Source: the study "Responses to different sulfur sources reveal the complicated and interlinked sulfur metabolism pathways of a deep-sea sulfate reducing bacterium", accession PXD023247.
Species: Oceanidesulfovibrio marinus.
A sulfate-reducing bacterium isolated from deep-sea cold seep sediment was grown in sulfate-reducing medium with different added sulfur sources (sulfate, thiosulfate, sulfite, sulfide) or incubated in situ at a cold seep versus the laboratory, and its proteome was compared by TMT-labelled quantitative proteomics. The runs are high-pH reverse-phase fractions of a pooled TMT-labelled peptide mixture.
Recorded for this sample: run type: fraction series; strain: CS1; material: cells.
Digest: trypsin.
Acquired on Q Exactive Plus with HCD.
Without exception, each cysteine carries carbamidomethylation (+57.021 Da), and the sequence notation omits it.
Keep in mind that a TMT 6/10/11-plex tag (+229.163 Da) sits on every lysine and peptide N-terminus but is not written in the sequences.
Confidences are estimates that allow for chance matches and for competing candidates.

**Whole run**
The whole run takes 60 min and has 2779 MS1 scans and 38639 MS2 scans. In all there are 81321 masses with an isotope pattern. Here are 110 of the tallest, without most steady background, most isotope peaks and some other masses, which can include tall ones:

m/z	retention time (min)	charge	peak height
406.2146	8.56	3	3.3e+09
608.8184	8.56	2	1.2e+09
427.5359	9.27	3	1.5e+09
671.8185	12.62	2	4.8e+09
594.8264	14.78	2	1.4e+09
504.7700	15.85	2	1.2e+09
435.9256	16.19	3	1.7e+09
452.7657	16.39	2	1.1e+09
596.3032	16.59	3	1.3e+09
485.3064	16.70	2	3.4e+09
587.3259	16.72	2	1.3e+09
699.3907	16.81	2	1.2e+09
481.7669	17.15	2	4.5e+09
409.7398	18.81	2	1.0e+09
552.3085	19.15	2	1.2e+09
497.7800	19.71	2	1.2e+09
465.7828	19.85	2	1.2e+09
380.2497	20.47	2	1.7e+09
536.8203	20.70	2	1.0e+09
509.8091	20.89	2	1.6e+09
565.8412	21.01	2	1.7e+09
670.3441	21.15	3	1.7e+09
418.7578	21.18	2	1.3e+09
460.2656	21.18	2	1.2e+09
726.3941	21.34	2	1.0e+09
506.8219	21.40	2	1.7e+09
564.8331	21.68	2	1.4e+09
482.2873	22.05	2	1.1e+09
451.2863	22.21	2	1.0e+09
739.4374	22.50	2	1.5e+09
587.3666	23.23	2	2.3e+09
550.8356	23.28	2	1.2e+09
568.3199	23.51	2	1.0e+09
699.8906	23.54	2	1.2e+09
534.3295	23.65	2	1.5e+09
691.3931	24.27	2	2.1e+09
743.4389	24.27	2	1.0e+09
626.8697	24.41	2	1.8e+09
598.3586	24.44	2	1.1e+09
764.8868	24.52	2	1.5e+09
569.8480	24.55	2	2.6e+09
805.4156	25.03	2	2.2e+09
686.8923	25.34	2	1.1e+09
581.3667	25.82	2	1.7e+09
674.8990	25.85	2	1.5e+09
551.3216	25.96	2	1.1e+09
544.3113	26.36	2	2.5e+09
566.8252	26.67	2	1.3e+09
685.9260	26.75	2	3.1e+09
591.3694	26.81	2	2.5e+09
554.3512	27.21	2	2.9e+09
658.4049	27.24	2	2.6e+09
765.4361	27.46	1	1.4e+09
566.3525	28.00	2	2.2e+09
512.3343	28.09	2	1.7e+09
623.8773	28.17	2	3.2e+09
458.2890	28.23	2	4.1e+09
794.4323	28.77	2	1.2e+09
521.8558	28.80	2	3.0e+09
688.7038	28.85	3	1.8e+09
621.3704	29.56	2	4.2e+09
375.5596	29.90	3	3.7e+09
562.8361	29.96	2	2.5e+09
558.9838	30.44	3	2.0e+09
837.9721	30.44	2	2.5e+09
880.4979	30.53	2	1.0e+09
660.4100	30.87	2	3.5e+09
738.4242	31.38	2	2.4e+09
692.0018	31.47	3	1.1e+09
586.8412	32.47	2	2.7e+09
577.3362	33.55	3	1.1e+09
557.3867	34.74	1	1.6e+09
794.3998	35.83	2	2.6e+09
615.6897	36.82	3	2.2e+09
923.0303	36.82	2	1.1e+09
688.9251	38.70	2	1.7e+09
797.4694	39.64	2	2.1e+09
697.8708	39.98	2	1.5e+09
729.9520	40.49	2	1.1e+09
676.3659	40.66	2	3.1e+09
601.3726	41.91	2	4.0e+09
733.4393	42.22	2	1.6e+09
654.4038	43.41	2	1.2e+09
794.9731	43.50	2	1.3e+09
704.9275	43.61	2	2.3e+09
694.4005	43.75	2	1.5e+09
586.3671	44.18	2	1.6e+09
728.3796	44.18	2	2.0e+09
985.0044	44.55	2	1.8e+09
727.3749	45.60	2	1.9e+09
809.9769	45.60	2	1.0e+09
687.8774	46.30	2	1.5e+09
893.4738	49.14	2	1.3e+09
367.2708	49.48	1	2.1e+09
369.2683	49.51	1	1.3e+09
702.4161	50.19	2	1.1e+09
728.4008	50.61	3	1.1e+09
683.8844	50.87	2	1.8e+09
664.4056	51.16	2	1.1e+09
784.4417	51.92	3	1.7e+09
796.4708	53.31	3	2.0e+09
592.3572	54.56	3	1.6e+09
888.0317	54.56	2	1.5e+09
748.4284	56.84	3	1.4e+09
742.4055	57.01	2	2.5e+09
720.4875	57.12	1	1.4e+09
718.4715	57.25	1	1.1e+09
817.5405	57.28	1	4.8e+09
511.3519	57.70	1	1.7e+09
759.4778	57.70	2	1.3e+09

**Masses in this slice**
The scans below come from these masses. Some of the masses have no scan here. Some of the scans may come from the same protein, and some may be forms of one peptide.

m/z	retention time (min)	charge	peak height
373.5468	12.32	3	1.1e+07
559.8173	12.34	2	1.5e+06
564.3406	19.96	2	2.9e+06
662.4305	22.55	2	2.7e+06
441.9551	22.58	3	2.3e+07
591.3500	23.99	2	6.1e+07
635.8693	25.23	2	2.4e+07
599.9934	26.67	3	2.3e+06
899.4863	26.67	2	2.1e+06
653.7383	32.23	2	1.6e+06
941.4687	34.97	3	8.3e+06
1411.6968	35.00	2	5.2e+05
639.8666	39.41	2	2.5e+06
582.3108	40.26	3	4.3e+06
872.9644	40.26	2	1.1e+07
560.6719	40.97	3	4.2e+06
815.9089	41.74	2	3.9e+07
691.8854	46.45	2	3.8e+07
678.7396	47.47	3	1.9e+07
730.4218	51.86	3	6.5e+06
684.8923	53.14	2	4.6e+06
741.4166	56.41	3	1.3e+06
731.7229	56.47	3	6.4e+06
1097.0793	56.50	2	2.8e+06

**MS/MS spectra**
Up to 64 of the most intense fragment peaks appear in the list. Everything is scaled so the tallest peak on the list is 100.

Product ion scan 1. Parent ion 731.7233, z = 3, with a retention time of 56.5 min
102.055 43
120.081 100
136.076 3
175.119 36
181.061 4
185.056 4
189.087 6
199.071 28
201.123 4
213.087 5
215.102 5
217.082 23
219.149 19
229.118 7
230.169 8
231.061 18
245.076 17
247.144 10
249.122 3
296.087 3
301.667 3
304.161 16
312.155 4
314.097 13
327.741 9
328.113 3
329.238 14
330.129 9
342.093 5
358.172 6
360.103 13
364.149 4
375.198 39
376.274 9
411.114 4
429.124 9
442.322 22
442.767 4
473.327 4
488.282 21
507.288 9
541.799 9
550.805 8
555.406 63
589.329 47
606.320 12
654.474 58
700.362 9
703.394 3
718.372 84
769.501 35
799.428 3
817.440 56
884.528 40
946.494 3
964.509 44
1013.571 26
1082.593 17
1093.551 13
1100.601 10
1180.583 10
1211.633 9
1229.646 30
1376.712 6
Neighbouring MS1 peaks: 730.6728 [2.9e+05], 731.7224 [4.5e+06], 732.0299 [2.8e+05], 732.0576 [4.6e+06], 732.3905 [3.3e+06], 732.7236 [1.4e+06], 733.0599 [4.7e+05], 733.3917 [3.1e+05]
Shortlist:
* VLLVDDESEFVETLAER (prob. 99%)
Source protein: Response regulator (DQK91_19355, A0A6P1ZB02)
Fragment annotation: 102.055 -> E immonium; 120.081 -> F immonium; 175.119 -> y1; 189.087 -> internal ES-CO; 199.071 -> internal ES-H2O; 201.123 -> internal VE-CO; 215.102 -> internal VD; 217.082 -> internal ES; 219.149 -> internal FV-CO; 229.118 -> internal VE; 230.169 -> intact tag; 231.061 -> internal DD; 245.076 -> internal DE; 247.144 -> internal FV; 304.161 -> y2; 329.238 -> b1; 330.129 -> internal VDD; 342.093 -> internal DDE-H2O; 358.172 -> y3-NH3; 360.103 -> internal DDE; 364.149 -> internal SEF; 375.198 -> y3; 442.322 -> b2; 488.282 -> y4; 555.406 -> b3; 589.329 -> y5; 654.474 -> b4; 700.362 -> y6-H2O; 718.372 -> y6; 769.501 -> b5; 799.428 -> y7-H2O; 817.440 -> y7; 884.528 -> b6; 946.494 -> y8-H2O; 964.509 -> y8; 1013.571 -> b7; 1082.593 -> b8-H2O; 1093.551 -> y9; 1100.601 -> b8; 1180.583 -> y10; 1211.633 -> b9-H2O; 1229.646 -> b9; 1376.712 -> b10

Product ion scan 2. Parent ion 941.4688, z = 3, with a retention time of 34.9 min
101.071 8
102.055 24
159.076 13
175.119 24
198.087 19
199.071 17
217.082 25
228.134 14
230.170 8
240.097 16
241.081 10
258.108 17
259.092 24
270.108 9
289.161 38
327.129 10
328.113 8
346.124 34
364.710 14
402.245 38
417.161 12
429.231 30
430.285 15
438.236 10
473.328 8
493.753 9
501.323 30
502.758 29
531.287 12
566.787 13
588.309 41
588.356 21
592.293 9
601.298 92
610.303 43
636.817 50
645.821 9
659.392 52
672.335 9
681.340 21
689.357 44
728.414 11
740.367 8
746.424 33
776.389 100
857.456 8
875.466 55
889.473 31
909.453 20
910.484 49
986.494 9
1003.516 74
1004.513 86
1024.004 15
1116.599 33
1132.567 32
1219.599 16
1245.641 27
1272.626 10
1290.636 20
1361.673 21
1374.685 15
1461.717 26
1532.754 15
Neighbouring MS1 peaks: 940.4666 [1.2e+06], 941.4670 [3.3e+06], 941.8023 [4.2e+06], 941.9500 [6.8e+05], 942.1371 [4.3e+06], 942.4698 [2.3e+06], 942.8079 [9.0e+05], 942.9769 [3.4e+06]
Shortlist:
* SIASASEQ[Deamidated]QSAASEEINLSTGEINR (prob. 99%)
Source protein: Chemotaxis protein (DQK91_20295, A0A6P1ZBX9)
Fragment annotation: 101.071 -> Q immonium; 102.055 -> E immonium; 159.076 -> internal AS; 175.119 -> y1; 199.071 -> internal SE-H2O; 217.082 -> internal SE; 228.134 -> internal IN; 230.170 -> intact tag; 241.081 -> internal EQ[Deamidated]-H2O; 258.108 -> internal Q[Deamidated]Q; 259.092 -> internal EQ[Deamidated]; 289.161 -> y2; 328.113 -> internal SEQ[Deamidated]-H2O; 346.124 -> internal SEQ[Deamidated]; 402.245 -> y3; 417.161 -> internal ASEQ[Deamidated]; 430.285 -> b2; 473.328 -> a3; 493.753 -> y9-NH3²⁺; 501.323 -> b3; 531.287 -> y4; 588.309 -> y5; 588.356 -> b4; 659.392 -> b5; 672.335 -> y6-NH3; 689.357 -> y6; 728.414 -> b6-H2O; 746.424 -> b6; 776.389 -> y7; 857.456 -> b7-H2O; 875.466 -> b7; 889.473 -> y8; 986.494 -> b8-H2O; 1003.516 -> y9; 1004.513 -> b8; 1116.599 -> y10; 1132.567 -> b9; 1219.599 -> b10; 1245.641 -> y11; 1272.626 -> b11-H2O; 1290.636 -> b11; 1361.673 -> b12; 1374.685 -> y12; 1461.717 -> y13; 1532.754 -> y14

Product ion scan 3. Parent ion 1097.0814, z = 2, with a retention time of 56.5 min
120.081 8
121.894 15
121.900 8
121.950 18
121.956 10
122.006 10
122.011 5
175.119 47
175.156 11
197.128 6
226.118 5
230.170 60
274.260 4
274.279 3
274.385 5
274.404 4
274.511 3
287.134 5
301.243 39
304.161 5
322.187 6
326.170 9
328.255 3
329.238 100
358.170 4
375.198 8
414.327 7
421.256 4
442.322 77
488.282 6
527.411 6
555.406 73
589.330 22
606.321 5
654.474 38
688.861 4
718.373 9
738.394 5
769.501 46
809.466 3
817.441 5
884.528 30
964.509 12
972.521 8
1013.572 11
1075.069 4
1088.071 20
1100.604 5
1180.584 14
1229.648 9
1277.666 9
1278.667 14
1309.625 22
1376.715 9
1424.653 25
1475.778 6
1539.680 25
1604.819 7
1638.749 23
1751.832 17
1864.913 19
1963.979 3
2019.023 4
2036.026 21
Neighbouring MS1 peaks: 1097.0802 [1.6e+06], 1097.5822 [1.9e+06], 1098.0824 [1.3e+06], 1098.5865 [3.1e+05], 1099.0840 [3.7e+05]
The same neutral mass as scan 1, in a different charge state and at about the same time. The peaks in common include scan 1's y2, y3, y4, y5, y6, y7, y8 and y10.
Shortlist:
* VLLVDDESEFVETLAER (prob. 99%)
Source protein: Response regulator (DQK91_19355, A0A6P1ZB02)
Fragment annotation: 120.081 -> F immonium; 175.119 -> y1; 230.170 -> intact tag; 287.134 -> y2-NH3; 301.243 -> a1; 304.161 -> y2; 329.238 -> b1; 358.170 -> y3-NH3; 375.198 -> y3; 414.327 -> a2; 442.322 -> b2; 488.282 -> y4; 527.411 -> a3; 555.406 -> b3; 589.330 -> y5; 654.474 -> b4; 718.373 -> y6; 769.501 -> b5; 817.441 -> y7; 884.528 -> b6; 964.509 -> y8; 1013.572 -> b7; 1088.071 -> precursor-H2O²⁺; 1100.604 -> b8; 1180.584 -> y10; 1229.648 -> b9; 1309.625 -> y11; 1376.715 -> b10; 1424.653 -> y12; 1475.778 -> b11; 1539.680 -> y13; 1604.819 -> b12; 1638.749 -> y14; 1751.832 -> y15; 1864.913 -> y16; 2019.023 -> b16

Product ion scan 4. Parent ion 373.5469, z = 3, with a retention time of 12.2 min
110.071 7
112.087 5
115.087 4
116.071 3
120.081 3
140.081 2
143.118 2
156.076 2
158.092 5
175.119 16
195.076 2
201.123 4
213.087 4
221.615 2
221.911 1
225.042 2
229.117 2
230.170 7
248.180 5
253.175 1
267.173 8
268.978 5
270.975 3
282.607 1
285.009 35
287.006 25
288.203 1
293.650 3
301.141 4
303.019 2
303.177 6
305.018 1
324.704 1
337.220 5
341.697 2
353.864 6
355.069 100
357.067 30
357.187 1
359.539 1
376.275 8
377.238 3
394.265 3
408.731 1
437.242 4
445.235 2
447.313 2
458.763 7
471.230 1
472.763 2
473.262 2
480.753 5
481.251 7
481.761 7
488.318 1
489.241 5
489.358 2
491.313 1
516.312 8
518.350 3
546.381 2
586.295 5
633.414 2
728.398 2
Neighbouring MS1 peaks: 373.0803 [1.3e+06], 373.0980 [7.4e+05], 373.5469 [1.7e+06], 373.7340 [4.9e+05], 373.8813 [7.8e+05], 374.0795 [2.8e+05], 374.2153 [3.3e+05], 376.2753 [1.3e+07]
Shortlist:
* FRPDAGAR (prob. 99%)
Source protein: Group 1 glycosyl transferase (DQK91_09115, A0A6P1ZGF8)
Fragment annotation: 112.087 -> R-NH3 immonium; 120.081 -> F immonium; 158.092 -> y1-NH3; 175.119 -> y1; 230.170 -> intact tag; 267.173 -> b2²⁺; 293.650 -> y6²⁺; 303.177 -> y3; 357.187 -> y4-NH3; 377.238 -> b1; 408.731 -> b5²⁺; 437.242 -> b6²⁺; 471.230 -> y5-H2O; 472.763 -> b7²⁺; 489.241 -> y5; 516.312 -> b2-NH3; 586.295 -> y6; 728.398 -> b4-NH3

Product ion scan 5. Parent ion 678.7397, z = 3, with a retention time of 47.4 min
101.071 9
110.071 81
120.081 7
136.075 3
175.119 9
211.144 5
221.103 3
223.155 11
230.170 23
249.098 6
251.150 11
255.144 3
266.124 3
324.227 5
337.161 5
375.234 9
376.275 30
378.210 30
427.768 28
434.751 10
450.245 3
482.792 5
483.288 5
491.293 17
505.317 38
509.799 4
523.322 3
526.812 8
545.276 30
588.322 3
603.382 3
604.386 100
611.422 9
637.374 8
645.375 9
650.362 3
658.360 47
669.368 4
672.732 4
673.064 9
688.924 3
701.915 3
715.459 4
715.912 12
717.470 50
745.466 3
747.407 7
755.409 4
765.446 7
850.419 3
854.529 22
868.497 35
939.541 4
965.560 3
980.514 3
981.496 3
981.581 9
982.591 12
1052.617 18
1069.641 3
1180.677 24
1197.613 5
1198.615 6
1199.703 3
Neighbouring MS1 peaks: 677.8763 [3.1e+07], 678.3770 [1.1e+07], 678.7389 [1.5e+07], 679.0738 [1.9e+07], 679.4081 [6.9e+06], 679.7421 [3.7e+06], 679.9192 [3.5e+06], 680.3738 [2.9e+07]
Shortlist:
* AEDIPLLAQHIVEK (prob. 99%)
Source protein: Fis family transcriptional regulator (DQK91_17260, A0A6P1ZC21)
Fragment annotation: 101.071 -> Q immonium; 110.071 -> H immonium; 211.144 -> internal IP; 223.155 -> internal HI-CO; 230.170 -> intact tag; 251.150 -> internal HI; 266.124 -> internal QH; 324.227 -> internal IPL; 337.161 -> internal AQH; 376.275 -> y1; 427.768 -> y5²⁺; 450.245 -> internal LAQH; 482.792 -> y6-H2O²⁺; 483.288 -> y6-NH3²⁺; 505.317 -> y2; 523.322 -> internal PLLAQ; 545.276 -> b3; 604.386 -> y3; 650.362 -> b10-H2O²⁺; 658.360 -> b4; 672.732 -> precursor-H2O³⁺; 673.064 -> precursor-NH3³⁺; 688.924 -> y10²⁺; 715.912 -> b11²⁺; 717.470 -> y4; 745.466 -> y11²⁺; 755.409 -> b5; 765.446 -> b12²⁺; 854.529 -> y5; 868.497 -> b6; 965.560 -> y6-NH3; 981.581 -> b7; 982.591 -> y6; 1052.617 -> b8; 1180.677 -> b9

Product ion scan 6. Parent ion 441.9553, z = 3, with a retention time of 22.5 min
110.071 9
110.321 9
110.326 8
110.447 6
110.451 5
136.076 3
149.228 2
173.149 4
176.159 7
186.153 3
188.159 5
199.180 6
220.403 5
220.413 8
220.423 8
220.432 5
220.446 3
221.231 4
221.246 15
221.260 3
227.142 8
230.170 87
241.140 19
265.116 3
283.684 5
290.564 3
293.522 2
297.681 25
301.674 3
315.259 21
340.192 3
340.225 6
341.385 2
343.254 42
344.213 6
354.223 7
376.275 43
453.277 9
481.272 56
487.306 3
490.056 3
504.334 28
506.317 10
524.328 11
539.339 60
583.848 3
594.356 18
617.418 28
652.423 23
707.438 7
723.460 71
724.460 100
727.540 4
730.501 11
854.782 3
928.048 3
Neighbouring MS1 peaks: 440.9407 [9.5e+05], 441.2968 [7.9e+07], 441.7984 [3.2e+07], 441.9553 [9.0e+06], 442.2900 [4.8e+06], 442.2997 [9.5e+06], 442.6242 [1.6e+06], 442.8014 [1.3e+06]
Shortlist:
* NHIIIQK (prob. 99%)
Source protein: PHP domain-containing protein (DQK91_09985, A0A6P1ZKV6)
Fragment annotation: 110.071 -> H immonium; 230.170 -> intact tag; 241.140 -> b2²⁺; 297.681 -> b3²⁺; 344.213 -> b1; 354.223 -> b4²⁺; 376.275 -> y1; 453.277 -> a2; 481.272 -> b2; 487.306 -> y2-NH3; 504.334 -> y2; 594.356 -> b3; 617.418 -> y3; 707.438 -> b4; 730.501 -> y4

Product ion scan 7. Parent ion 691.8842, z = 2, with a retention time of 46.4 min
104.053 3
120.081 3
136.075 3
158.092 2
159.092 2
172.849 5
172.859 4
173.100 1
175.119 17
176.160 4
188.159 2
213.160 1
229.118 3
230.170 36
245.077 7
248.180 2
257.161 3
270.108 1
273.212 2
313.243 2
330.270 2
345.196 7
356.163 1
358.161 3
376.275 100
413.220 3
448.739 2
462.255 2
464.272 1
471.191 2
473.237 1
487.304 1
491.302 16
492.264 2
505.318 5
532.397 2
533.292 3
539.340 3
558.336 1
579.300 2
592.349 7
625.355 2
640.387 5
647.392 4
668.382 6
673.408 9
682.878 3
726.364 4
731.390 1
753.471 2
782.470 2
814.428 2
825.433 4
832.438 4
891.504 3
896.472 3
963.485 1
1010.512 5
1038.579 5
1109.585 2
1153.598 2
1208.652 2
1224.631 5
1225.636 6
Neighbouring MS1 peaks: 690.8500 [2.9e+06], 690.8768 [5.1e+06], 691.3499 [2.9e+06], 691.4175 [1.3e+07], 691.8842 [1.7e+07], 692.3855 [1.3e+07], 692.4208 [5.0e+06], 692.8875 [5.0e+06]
Shortlist:
* DFSFVANVVR (prob. 99%)
Source protein: SDR family oxidoreductase (E8L03_01530, A0ABX6NAR6)
Fragment annotation: 120.081 -> F immonium; 158.092 -> y1-NH3; 175.119 -> y1; 230.170 -> intact tag; 257.161 -> y2-NH3; 345.196 -> b1; 464.272 -> a2; 487.304 -> y4; 492.264 -> b2; 558.336 -> y5; 579.300 -> b3; 682.878 -> precursor-H2O²⁺; 726.364 -> b4; 825.433 -> b5; 891.504 -> y8; 896.472 -> b6; 1010.512 -> b7; 1038.579 -> y9; 1109.585 -> b8; 1208.652 -> b9

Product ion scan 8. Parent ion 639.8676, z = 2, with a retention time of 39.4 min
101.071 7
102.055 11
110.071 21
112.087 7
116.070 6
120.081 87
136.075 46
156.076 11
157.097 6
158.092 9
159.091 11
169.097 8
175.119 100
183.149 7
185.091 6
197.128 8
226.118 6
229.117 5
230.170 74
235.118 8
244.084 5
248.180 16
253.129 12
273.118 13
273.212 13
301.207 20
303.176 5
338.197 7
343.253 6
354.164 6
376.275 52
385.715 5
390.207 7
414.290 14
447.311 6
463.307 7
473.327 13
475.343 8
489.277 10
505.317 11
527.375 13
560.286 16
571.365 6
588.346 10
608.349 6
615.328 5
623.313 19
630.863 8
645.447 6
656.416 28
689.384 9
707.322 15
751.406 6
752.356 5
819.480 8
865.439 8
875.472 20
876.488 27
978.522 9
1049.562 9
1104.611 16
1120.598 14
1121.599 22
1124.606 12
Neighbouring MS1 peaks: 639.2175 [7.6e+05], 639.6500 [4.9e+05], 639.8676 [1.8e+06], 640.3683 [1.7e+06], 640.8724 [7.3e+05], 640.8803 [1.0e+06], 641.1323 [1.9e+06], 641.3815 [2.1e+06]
Shortlist:
* ALLEYGLDR (prob. 99%)
Source protein: Group 1 glycosyl transferase (DQK91_09115, A0A6P1ZGF8)
Fragment annotation: 102.055 -> E immonium; 112.087 -> R-NH3 immonium; 136.075 -> Y immonium; 158.092 -> y1-NH3; 175.119 -> y1; 230.170 -> intact tag; 273.118 -> y2-NH3; 273.212 -> a1; 301.207 -> b1; 414.290 -> b2; 527.375 -> b3; 623.313 -> y5; 630.863 -> precursor-H2O²⁺; 656.416 -> b4; 752.356 -> y6; 819.480 -> b5; 865.439 -> y7; 978.522 -> y8; 1104.611 -> b8
Probable second peptide in the scan: GGTDM[Oxidation]FADPSFQLGAR [z=3] - 303.176 -> y3; 560.286 -> b4; 707.322 -> b5; 875.472 -> y8

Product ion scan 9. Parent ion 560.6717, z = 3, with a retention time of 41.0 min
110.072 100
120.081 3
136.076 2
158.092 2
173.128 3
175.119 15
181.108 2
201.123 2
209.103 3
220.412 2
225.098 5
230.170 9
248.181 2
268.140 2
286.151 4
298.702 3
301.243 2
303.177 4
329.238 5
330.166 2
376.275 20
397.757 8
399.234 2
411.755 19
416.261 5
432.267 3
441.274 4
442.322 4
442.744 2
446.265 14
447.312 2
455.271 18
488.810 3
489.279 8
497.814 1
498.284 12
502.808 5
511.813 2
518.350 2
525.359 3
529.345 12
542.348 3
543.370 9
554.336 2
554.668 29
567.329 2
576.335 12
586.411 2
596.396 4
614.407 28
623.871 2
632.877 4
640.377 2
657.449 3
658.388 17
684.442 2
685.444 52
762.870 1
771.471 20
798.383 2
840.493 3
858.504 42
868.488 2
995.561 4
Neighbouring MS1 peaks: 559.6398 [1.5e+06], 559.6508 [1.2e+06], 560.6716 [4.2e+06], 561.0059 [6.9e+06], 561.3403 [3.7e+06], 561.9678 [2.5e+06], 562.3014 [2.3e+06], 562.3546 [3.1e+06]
Shortlist:
* VLTAAHSLELLQR (prob. 99%)
Source protein: PHP domain-containing protein (DQK91_09985, A0A6P1ZKV6)
Fragment annotation: 110.072 -> H immonium; 158.092 -> y1-NH3; 173.128 -> internal SL-CO; 175.119 -> y1; 181.108 -> internal AH-CO; 201.123 -> internal SL; 209.103 -> internal AH; 225.098 -> internal HS; 230.170 -> intact tag; 286.151 -> y2-NH3; 301.243 -> a1; 303.177 -> y2; 329.238 -> b1; 330.166 -> internal SLE; 399.234 -> y3-NH3; 411.755 -> b6²⁺; 416.261 -> y3; 442.322 -> b2; 446.265 -> b7-H2O²⁺; 455.271 -> b7²⁺; 489.279 -> y8-H2O²⁺; 498.284 -> y8²⁺; 502.808 -> b8-H2O²⁺; 511.813 -> b8²⁺; 525.359 -> b3-H2O; 529.345 -> y4; 543.370 -> b3; 554.668 -> precursor-H2O³⁺; 567.329 -> b9-H2O²⁺; 576.335 -> b9²⁺; 586.411 -> a4; 596.396 -> b4-H2O; 614.407 -> b4; 623.871 -> b10-H2O²⁺; 632.877 -> b10²⁺; 640.377 -> y5-H2O; 657.449 -> a5; 658.388 -> y5; 685.444 -> b5; 771.471 -> y6; 840.493 -> y7-H2O; 858.504 -> y7; 995.561 -> y8

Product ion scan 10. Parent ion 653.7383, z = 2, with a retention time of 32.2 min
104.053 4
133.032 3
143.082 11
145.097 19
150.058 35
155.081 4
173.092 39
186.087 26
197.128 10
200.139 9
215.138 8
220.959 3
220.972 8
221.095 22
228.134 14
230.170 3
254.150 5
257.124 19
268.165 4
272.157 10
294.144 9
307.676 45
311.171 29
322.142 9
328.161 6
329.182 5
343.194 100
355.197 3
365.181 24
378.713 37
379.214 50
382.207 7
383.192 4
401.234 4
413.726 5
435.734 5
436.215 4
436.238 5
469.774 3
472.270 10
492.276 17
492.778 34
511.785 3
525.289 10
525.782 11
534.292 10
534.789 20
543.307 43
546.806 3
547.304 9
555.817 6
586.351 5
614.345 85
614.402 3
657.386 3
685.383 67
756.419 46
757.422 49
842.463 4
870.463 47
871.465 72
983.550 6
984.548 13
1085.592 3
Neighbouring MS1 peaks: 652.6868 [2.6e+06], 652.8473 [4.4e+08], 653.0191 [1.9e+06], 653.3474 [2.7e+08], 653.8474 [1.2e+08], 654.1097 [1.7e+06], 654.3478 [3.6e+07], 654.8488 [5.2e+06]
Shortlist: unknown

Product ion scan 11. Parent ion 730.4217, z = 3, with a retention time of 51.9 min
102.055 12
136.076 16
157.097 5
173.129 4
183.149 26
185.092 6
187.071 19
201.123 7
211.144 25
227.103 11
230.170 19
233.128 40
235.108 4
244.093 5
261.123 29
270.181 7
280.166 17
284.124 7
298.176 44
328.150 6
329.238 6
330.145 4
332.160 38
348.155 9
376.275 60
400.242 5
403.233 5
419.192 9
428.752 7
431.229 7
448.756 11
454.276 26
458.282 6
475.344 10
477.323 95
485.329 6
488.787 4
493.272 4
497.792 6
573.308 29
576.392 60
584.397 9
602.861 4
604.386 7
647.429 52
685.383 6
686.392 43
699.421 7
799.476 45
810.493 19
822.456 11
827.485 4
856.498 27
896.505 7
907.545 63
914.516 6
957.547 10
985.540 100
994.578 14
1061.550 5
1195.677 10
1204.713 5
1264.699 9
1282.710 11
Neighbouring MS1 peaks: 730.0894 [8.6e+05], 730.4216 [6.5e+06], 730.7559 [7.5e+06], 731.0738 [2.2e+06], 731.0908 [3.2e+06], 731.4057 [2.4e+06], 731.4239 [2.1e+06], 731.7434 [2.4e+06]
Shortlist:
* VEDLIGEPLSPYAVTK (prob. 99%)
Source protein: a variant or close relative of SDR family oxidoreductase (E8L03_01530, A0ABX6NAR6)
Fragment annotation: 102.055 -> E immonium; 136.076 -> Y immonium; 157.097 -> internal SP-CO; 173.129 -> internal LS-CO; 183.149 -> internal PL-CO; 185.092 -> internal SP; 187.071 -> internal GE; 201.123 -> internal LS; 211.144 -> internal PL; 227.103 -> internal EP; 230.170 -> intact tag; 233.128 -> internal PY-CO; 235.108 -> internal YA; 261.123 -> internal PY; 280.166 -> internal PLS-H2O; 284.124 -> internal GEP; 298.176 -> internal PLS; 329.238 -> b1; 330.145 -> internal SPY-H2O; 332.160 -> internal PYA; 348.155 -> internal SPY; 376.275 -> y1; 419.192 -> internal SPYA; 431.229 -> internal PYAV; 454.276 -> y6²⁺; 458.282 -> b2; 477.323 -> y2; 488.787 -> y7-H2O²⁺; 497.792 -> y7²⁺; 573.308 -> b3; 576.392 -> y3; 602.861 -> y9²⁺; 647.429 -> y4; 686.392 -> b4; 799.476 -> b5; 810.493 -> y5; 856.498 -> b6; 907.545 -> y6; 957.547 -> a7; 985.540 -> b7; 994.578 -> y7; 1195.677 -> b9; 1204.713 -> y9; 1264.699 -> b10-H2O; 1282.710 -> b10

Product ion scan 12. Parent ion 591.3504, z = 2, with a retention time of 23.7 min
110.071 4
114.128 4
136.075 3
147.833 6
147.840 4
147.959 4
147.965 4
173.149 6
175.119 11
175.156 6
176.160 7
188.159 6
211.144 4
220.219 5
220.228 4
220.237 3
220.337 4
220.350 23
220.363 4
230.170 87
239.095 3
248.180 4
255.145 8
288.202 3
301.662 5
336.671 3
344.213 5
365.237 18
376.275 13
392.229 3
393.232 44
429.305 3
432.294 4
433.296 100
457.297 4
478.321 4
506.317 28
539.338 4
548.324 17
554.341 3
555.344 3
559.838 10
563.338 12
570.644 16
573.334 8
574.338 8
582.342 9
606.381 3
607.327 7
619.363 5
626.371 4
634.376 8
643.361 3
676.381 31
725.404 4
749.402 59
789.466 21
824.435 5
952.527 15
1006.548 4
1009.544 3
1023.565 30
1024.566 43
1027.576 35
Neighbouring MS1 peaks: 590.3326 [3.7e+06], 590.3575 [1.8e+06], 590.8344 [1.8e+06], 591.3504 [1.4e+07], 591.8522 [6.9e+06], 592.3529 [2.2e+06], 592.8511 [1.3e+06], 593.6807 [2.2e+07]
Shortlist:
* YLGAN[Deamidated]GK (prob. 99%)
Source protein: PHP domain-containing protein (DQK91_09985, A0A6P1ZKV6)
Fragment annotation: 136.075 -> Y immonium; 230.170 -> intact tag; 365.237 -> a1; 376.275 -> y1; 393.232 -> b1; 433.296 -> y2; 478.321 -> a2; 506.317 -> b2; 548.324 -> y3; 563.338 -> b3; 582.342 -> precursor-H2O²⁺; 606.381 -> a4; 619.363 -> y4; 634.376 -> b4; 676.381 -> y5; 749.402 -> b5; 789.466 -> y6

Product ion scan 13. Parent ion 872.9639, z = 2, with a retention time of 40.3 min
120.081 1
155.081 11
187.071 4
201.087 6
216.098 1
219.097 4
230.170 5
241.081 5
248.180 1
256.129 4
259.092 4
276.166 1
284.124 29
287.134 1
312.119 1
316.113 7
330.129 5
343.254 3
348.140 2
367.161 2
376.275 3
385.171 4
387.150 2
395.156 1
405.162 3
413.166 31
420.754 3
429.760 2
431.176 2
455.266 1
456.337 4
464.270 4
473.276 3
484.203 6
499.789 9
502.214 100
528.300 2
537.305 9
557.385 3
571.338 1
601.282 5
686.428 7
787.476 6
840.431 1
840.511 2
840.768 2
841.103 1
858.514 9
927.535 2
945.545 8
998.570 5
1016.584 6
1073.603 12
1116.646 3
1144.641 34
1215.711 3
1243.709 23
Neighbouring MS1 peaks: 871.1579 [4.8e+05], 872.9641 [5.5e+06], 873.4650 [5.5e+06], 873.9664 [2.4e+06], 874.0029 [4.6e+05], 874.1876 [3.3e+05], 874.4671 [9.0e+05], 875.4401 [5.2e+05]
Shortlist:
* LLTETASAGAVPGEEA (prob. 99%)
Source protein: Response regulator (DQK91_19355, A0A6P1ZB02)
Fragment annotation: 155.081 -> internal PG; 187.071 -> internal GE; 201.087 -> y2-H2O; 216.098 -> internal SAG; 219.097 -> y2; 230.170 -> intact tag; 241.081 -> internal EE-H2O; 259.092 -> internal EE; 284.124 -> internal PGE; 287.134 -> internal ASAG; 316.113 -> internal GEE; 330.129 -> y3-H2O; 343.254 -> b1; 348.140 -> y3; 387.150 -> y4-H2O; 405.162 -> y4; 413.166 -> internal PGEE; 456.337 -> b2; 484.203 -> y5-H2O; 502.214 -> y5; 557.385 -> b3; 601.282 -> y6; 686.428 -> b4; 787.476 -> b5; 858.514 -> b6; 927.535 -> b7-H2O; 945.545 -> b7; 998.570 -> b8-H2O; 1016.584 -> b8; 1073.603 -> b9; 1116.646 -> a10; 1144.641 -> b10; 1215.711 -> a11; 1243.709 -> b11

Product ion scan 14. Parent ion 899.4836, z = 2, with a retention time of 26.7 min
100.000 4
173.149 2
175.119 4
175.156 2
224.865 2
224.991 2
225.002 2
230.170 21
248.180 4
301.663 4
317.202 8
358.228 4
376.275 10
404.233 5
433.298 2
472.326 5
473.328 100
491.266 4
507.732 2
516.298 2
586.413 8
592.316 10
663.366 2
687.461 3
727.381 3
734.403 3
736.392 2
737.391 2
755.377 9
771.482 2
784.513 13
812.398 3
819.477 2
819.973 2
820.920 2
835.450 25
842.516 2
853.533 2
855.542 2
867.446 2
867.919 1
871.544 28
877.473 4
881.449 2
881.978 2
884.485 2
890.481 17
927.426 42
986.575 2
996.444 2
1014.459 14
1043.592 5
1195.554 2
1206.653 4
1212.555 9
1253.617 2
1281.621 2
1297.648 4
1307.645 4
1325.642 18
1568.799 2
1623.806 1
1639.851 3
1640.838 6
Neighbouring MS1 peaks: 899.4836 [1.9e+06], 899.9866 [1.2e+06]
Shortlist:
* SSSTYGDSPTLPK (prob. 99%)
Source protein: SDR family oxidoreductase (E8L03_01530, A0ABX6NAR6)
Fragment annotation: 230.170 -> intact tag; 317.202 -> b1; 376.275 -> y1; 404.233 -> b2; 473.328 -> y2; 491.266 -> b3; 586.413 -> y3; 592.316 -> b4; 687.461 -> y4; 727.381 -> a5; 755.377 -> b5; 784.513 -> y5; 812.398 -> b6; 853.533 -> y6-H2O; 871.544 -> y6; 890.481 -> precursor-H2O²⁺; 927.426 -> b7; 986.575 -> y7; 996.444 -> b8-H2O; 1014.459 -> b8; 1043.592 -> y8; 1206.653 -> y9; 1212.555 -> b10; 1297.648 -> a11; 1325.642 -> b11

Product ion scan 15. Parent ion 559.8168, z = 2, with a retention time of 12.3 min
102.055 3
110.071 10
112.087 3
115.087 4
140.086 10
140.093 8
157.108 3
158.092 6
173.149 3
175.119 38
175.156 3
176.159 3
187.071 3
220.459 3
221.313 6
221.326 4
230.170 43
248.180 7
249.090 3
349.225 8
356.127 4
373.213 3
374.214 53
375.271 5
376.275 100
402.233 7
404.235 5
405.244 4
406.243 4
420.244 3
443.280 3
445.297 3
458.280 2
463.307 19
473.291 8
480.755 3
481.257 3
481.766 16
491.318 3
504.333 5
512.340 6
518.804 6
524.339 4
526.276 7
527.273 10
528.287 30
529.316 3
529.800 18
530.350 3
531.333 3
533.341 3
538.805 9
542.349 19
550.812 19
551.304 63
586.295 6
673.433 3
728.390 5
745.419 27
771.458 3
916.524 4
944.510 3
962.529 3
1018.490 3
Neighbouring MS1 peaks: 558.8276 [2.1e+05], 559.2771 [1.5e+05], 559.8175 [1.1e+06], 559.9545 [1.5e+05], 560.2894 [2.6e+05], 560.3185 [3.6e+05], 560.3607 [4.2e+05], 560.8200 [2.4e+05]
Shortlist:
* FRPDAGAR (prob. 75%)
Source protein: Group 1 glycosyl transferase (DQK91_09115, A0A6P1ZGF8), if the peptide is right
Fragment annotation: 112.087 -> R-NH3 immonium; 157.108 -> y1-H2O; 158.092 -> y1-NH3; 175.119 -> y1; 230.170 -> intact tag; 373.213 -> b4²⁺; 374.214 -> y4; 533.341 -> b2; 550.812 -> precursor-H2O²⁺; 551.304 -> precursor-NH3²⁺; 586.295 -> y6; 728.390 -> b4-NH3; 745.419 -> b4; 916.524 -> a7; 944.510 -> b7

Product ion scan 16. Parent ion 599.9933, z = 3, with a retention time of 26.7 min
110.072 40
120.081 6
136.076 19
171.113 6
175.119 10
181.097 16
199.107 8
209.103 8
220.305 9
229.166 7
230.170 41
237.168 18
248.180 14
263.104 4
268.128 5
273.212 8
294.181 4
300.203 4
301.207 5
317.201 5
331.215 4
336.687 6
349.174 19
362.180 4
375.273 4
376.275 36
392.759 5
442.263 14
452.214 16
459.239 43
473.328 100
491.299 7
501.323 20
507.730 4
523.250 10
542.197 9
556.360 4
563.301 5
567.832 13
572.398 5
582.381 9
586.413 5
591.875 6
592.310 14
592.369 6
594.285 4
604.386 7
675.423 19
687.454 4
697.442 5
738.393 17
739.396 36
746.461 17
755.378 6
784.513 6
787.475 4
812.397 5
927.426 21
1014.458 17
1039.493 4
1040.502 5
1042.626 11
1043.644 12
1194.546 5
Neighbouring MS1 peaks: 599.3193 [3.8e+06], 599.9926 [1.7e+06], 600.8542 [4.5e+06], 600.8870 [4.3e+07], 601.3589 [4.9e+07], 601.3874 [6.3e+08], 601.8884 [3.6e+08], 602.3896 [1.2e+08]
The same neutral mass as scan 14, in a different charge state and at about the same time. Recurring here: that scan's b6, b7, b8, y1, y2, y3, y4 and y5.
Shortlist:
* SSSTYGDSPTLPK (prob. 99%)
Source protein: SDR family oxidoreductase (E8L03_01530, A0ABX6NAR6)
Fragment annotation: 136.076 -> Y immonium; 230.170 -> intact tag; 237.168 -> y2²⁺; 317.201 -> b1; 376.275 -> y1; 392.759 -> y5²⁺; 473.328 -> y2; 586.413 -> y3; 592.310 -> b4; 687.454 -> y4; 755.378 -> b5; 784.513 -> y5; 812.397 -> b6; 927.426 -> b7; 1014.458 -> b8; 1194.546 -> b10-H2O

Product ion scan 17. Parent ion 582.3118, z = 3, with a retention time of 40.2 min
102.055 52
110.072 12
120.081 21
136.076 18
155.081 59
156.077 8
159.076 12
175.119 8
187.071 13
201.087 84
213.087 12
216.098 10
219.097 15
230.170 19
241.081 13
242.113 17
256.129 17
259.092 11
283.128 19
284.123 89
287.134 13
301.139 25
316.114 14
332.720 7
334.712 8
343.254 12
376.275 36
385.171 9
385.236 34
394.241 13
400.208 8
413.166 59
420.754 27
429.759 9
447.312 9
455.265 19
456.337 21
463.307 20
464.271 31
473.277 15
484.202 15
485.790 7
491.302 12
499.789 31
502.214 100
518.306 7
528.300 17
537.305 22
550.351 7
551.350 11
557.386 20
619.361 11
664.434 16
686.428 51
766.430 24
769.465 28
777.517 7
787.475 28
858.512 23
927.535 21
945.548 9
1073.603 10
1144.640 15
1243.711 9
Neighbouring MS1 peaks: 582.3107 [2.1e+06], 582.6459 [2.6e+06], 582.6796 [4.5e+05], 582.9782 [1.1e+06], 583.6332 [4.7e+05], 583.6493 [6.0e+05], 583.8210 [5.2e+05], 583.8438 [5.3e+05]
The same neutral mass as scan 13, in a different charge state and at about the same time. Shared peaks include scan 13's b5, b6, b7, b9, b10, b11, y2 and y5.
Shortlist:
* LLTETASAGAVPGEEA (prob. 99%)
Source protein: Response regulator (DQK91_19355, A0A6P1ZB02)
Fragment annotation: 102.055 -> E immonium; 201.087 -> y2-H2O; 216.098 -> internal SAG; 219.097 -> y2; 230.170 -> intact tag; 284.123 -> internal PGE; 287.134 -> internal ASAG; 316.114 -> internal GEE; 343.254 -> b1; 413.166 -> internal PGEE; 456.337 -> b2; 484.202 -> y5-H2O; 502.214 -> y5; 557.386 -> b3; 686.428 -> b4; 769.465 -> b5-H2O; 787.475 -> b5; 858.512 -> b6; 927.535 -> b7-H2O; 945.548 -> b7; 1073.603 -> b9; 1144.640 -> b10; 1243.711 -> b11

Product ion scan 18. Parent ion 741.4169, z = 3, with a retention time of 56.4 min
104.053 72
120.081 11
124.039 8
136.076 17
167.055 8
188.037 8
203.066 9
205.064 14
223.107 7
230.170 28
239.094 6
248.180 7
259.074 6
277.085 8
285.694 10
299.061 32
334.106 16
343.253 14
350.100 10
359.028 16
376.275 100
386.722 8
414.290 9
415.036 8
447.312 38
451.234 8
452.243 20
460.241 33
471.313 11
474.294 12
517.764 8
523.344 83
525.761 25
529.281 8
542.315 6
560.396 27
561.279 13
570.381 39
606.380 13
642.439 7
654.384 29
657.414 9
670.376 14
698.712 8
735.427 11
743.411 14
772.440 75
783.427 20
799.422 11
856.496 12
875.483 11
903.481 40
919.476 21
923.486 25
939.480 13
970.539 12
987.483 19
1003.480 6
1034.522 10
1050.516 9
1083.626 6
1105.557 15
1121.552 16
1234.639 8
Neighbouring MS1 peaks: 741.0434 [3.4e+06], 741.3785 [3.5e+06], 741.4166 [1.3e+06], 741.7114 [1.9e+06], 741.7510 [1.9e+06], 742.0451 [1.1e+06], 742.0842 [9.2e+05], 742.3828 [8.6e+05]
Shortlist:
* LN[Deamidated]DLGINLSYDDVLAK (prob. 90%)
Source protein: PHP domain-containing protein (DQK91_09985, A0A6P1ZKV6)
Fragment annotation: 136.076 -> Y immonium; 230.170 -> intact tag; 343.253 -> b1; 376.275 -> y1; 447.312 -> y2; 560.396 -> y3; 642.439 -> y4-NH3; 743.411 -> b5; 856.496 -> b6; 970.539 -> b7; 1083.626 -> b8

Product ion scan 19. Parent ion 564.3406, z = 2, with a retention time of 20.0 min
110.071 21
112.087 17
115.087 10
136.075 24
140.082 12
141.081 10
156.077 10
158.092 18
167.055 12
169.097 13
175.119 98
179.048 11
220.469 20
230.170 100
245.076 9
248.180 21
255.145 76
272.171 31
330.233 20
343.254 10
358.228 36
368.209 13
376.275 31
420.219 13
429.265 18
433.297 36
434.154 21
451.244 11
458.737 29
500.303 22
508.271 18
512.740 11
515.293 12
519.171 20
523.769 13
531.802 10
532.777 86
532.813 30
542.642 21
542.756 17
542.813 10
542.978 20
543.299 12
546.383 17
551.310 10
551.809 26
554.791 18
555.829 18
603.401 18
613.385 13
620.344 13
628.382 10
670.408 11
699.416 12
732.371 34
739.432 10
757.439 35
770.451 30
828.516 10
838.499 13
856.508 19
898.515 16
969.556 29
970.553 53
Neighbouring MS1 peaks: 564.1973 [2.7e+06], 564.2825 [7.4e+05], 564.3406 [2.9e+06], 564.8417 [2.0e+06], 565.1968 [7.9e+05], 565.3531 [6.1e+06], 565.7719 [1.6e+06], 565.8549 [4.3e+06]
Shortlist:
* QAALGSVPR (prob. 99%)
Source protein: SDR family oxidoreductase (E8L03_01530, A0ABX6NAR6)
Fragment annotation: 112.087 -> R-NH3 immonium; 158.092 -> y1-NH3; 175.119 -> y1; 230.170 -> intact tag; 255.145 -> y2-NH3; 272.171 -> y2; 330.233 -> a1; 358.228 -> b1; 429.265 -> b2; 500.303 -> b3; 515.293 -> y5; 555.829 -> precursor-NH3²⁺; 613.385 -> b4; 628.382 -> y6; 670.408 -> b5; 699.416 -> y7; 739.432 -> b6-H2O; 757.439 -> b6; 770.451 -> y8; 828.516 -> a7; 838.499 -> b7-H2O; 856.508 -> b7

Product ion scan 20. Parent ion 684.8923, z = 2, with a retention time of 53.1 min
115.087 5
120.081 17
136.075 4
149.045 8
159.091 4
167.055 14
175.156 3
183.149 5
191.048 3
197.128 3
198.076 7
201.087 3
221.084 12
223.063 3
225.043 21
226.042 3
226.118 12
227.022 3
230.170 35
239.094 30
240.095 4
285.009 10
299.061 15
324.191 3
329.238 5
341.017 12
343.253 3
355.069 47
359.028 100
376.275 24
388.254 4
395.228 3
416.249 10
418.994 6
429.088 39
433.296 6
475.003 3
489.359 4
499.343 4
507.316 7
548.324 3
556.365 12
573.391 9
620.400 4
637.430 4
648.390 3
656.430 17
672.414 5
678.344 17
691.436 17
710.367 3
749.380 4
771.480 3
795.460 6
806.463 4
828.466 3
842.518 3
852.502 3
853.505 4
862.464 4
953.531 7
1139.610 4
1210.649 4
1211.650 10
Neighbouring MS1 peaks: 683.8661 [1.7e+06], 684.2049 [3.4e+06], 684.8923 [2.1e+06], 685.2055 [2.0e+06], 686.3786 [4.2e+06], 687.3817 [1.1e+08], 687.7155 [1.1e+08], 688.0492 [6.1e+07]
Shortlist:
* WFDALMK (prob. 99%)
Source protein: SDR family oxidoreductase (E8L03_01530, A0ABX6NAR6)
Fragment annotation: 120.081 -> F immonium; 159.091 -> W immonium; 230.170 -> intact tag; 376.275 -> y1; 388.254 -> a1; 416.249 -> b1; 507.316 -> y2; 620.400 -> y3; 678.344 -> b3; 691.436 -> y4; 749.380 -> b4; 806.463 -> y5; 862.464 -> b5; 953.531 -> y6

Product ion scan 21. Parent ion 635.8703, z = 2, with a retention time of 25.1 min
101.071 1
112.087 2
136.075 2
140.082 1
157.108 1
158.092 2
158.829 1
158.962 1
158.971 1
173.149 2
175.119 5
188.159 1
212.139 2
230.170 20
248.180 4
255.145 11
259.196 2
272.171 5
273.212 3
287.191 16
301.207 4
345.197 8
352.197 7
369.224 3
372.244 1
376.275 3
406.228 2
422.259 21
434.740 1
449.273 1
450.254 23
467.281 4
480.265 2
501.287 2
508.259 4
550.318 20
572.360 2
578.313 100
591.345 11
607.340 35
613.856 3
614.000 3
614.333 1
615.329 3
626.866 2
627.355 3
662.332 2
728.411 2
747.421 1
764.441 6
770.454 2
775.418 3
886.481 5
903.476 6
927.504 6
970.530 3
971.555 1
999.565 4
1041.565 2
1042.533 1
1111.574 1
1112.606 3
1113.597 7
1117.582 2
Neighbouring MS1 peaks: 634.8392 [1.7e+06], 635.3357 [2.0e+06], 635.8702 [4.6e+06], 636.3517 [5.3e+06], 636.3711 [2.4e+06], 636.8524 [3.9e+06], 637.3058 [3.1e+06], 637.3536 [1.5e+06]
Shortlist:
* AAENITGIPR (prob. 99%)
Source protein: Fis family transcriptional regulator (DQK91_17260, A0A6P1ZC21)
Fragment annotation: 112.087 -> R-NH3 immonium; 157.108 -> y1-H2O; 158.092 -> y1-NH3; 175.119 -> y1; 230.170 -> intact tag; 255.145 -> y2-NH3; 272.171 -> y2; 273.212 -> a1; 301.207 -> b1; 372.244 -> b2; 450.254 -> y8²⁺; 501.287 -> b3; 615.329 -> b4; 626.866 -> precursor-H2O²⁺; 627.355 -> precursor-NH3²⁺; 728.411 -> b5; 770.454 -> y7; 886.481 -> b7; 970.530 -> y9; 999.565 -> b8
Probable second peptide in the scan: DYPGIQPPR [z=2] - 369.224 -> y3; 508.259 -> b2; 662.332 -> b4; 764.441 -> y7; 775.418 -> b5; 903.476 -> b6; 927.504 -> y8

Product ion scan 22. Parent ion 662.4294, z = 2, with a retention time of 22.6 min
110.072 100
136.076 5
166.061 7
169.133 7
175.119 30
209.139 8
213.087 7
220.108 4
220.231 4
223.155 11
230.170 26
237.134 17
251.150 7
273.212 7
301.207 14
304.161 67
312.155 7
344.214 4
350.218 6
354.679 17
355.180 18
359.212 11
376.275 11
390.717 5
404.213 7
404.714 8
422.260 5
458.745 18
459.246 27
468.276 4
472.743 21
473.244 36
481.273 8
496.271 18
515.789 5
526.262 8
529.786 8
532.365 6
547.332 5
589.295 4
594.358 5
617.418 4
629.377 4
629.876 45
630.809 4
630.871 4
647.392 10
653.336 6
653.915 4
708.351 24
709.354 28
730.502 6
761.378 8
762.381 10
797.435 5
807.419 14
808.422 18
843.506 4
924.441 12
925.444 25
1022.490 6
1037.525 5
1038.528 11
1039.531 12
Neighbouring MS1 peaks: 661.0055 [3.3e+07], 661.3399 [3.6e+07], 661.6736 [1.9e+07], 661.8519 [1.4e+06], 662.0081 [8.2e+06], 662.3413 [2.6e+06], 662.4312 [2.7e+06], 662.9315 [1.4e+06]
Same neutral mass as scan 6, in a different charge state and at about the same time. Recurring here: that scan's b1, b2, b3, y1, y3 and y4.
Shortlist:
* NHIIIQK (prob. 98%)
Source protein: PHP domain-containing protein (DQK91_09985, A0A6P1ZKV6)
Fragment annotation: 110.072 -> H immonium; 230.170 -> intact tag; 344.214 -> b1; 376.275 -> y1; 481.273 -> b2; 594.358 -> b3; 617.418 -> y3; 653.915 -> precursor-NH3²⁺; 730.502 -> y4
Probable second peptide in the scan: EHPDVHIYTAAVDER [z=3] - 175.119 -> y1; 304.161 -> y2; 496.271 -> b2; 589.295 -> y5; 708.351 -> b4; 761.378 -> y7; 807.419 -> b5; 924.441 -> y8; 1037.525 -> y9

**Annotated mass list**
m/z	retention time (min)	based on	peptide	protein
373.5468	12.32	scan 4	FRPDAGAR	Group 1 glycosyl transferase (A0A6P1ZGF8)
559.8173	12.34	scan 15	FRPDAGAR (uncertain)	Group 1 glycosyl transferase (A0A6P1ZGF8), if the peptide is right
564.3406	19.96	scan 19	QAALGSVPR	SDR family oxidoreductase (A0ABX6NAR6)
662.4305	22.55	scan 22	NHIIIQK	PHP domain-containing protein (A0A6P1ZKV6)
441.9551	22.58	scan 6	NHIIIQK	PHP domain-containing protein (A0A6P1ZKV6)
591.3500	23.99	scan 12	YLGAN[Deamidated]GK	PHP domain-containing protein (A0A6P1ZKV6)
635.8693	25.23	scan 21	AAENITGIPR	Fis family transcriptional regulator (A0A6P1ZC21)
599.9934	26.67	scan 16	SSSTYGDSPTLPK	SDR family oxidoreductase (A0ABX6NAR6)
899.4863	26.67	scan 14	SSSTYGDSPTLPK	SDR family oxidoreductase (A0ABX6NAR6)
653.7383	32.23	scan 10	unknown	-
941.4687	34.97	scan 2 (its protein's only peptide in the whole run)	SIASASEQ[Deamidated]QSAASEEINLSTGEINR	Chemotaxis protein (A0A6P1ZBX9) (rests on one peptide)
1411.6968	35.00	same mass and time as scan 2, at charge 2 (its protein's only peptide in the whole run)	SIASASEQ[Deamidated]QSAASEEINLSTGEINR	Chemotaxis protein (A0A6P1ZBX9) (rests on one peptide)
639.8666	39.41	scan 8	ALLEYGLDR	Group 1 glycosyl transferase (A0A6P1ZGF8)
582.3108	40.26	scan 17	LLTETASAGAVPGEEA	Response regulator (A0A6P1ZB02)
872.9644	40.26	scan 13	LLTETASAGAVPGEEA	Response regulator (A0A6P1ZB02)
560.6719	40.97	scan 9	VLTAAHSLELLQR	PHP domain-containing protein (A0A6P1ZKV6)
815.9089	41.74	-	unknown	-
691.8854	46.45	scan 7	DFSFVANVVR	SDR family oxidoreductase (A0ABX6NAR6)
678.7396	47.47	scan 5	AEDIPLLAQHIVEK	Fis family transcriptional regulator (A0A6P1ZC21)
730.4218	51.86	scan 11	VEDLIGEPLSPYAVTK	a variant or close relative of SDR family oxidoreductase (A0ABX6NAR6)
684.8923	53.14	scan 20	WFDALMK	SDR family oxidoreductase (A0ABX6NAR6)
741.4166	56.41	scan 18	LN[Deamidated]DLGINLSYDDVLAK	PHP domain-containing protein (A0A6P1ZKV6)
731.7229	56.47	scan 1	VLLVDDESEFVETLAER	Response regulator (A0A6P1ZB02)
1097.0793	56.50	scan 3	VLLVDDESEFVETLAER	Response regulator (A0A6P1ZB02)

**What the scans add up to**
- Scans 1, 3, 13 and 17: 2 peptides of Response regulator (DQK91_19355, A0A6P1ZB02). These scans cover residues 7-23 and 115-130 of its 130 residues.
- Scans 4 and 8: 2 peptides of Group 1 glycosyl transferase (DQK91_09115, A0A6P1ZGF8). These scans cover residues 222-229 and 400-408 of its 430 residues. Scan 15 may belong here too.
- Scans 5 and 21: 2 peptides of Fis family transcriptional regulator (DQK91_17260, A0A6P1ZC21). These scans cover residues 35-44 and 312-325 of its 462 residues.
- Scans 6, 9, 12, 18 and 22: 4 peptides of PHP domain-containing protein (DQK91_09985, A0A6P1ZKV6). These scans cover residues 103-125, 156-162 and 169-181 of its 294 residues.
- Scans 7, 11, 14, 16, 19 and 20: 5 peptides of SDR family oxidoreductase (E8L03_01530, A0ABX6NAR6) or of its close relatives.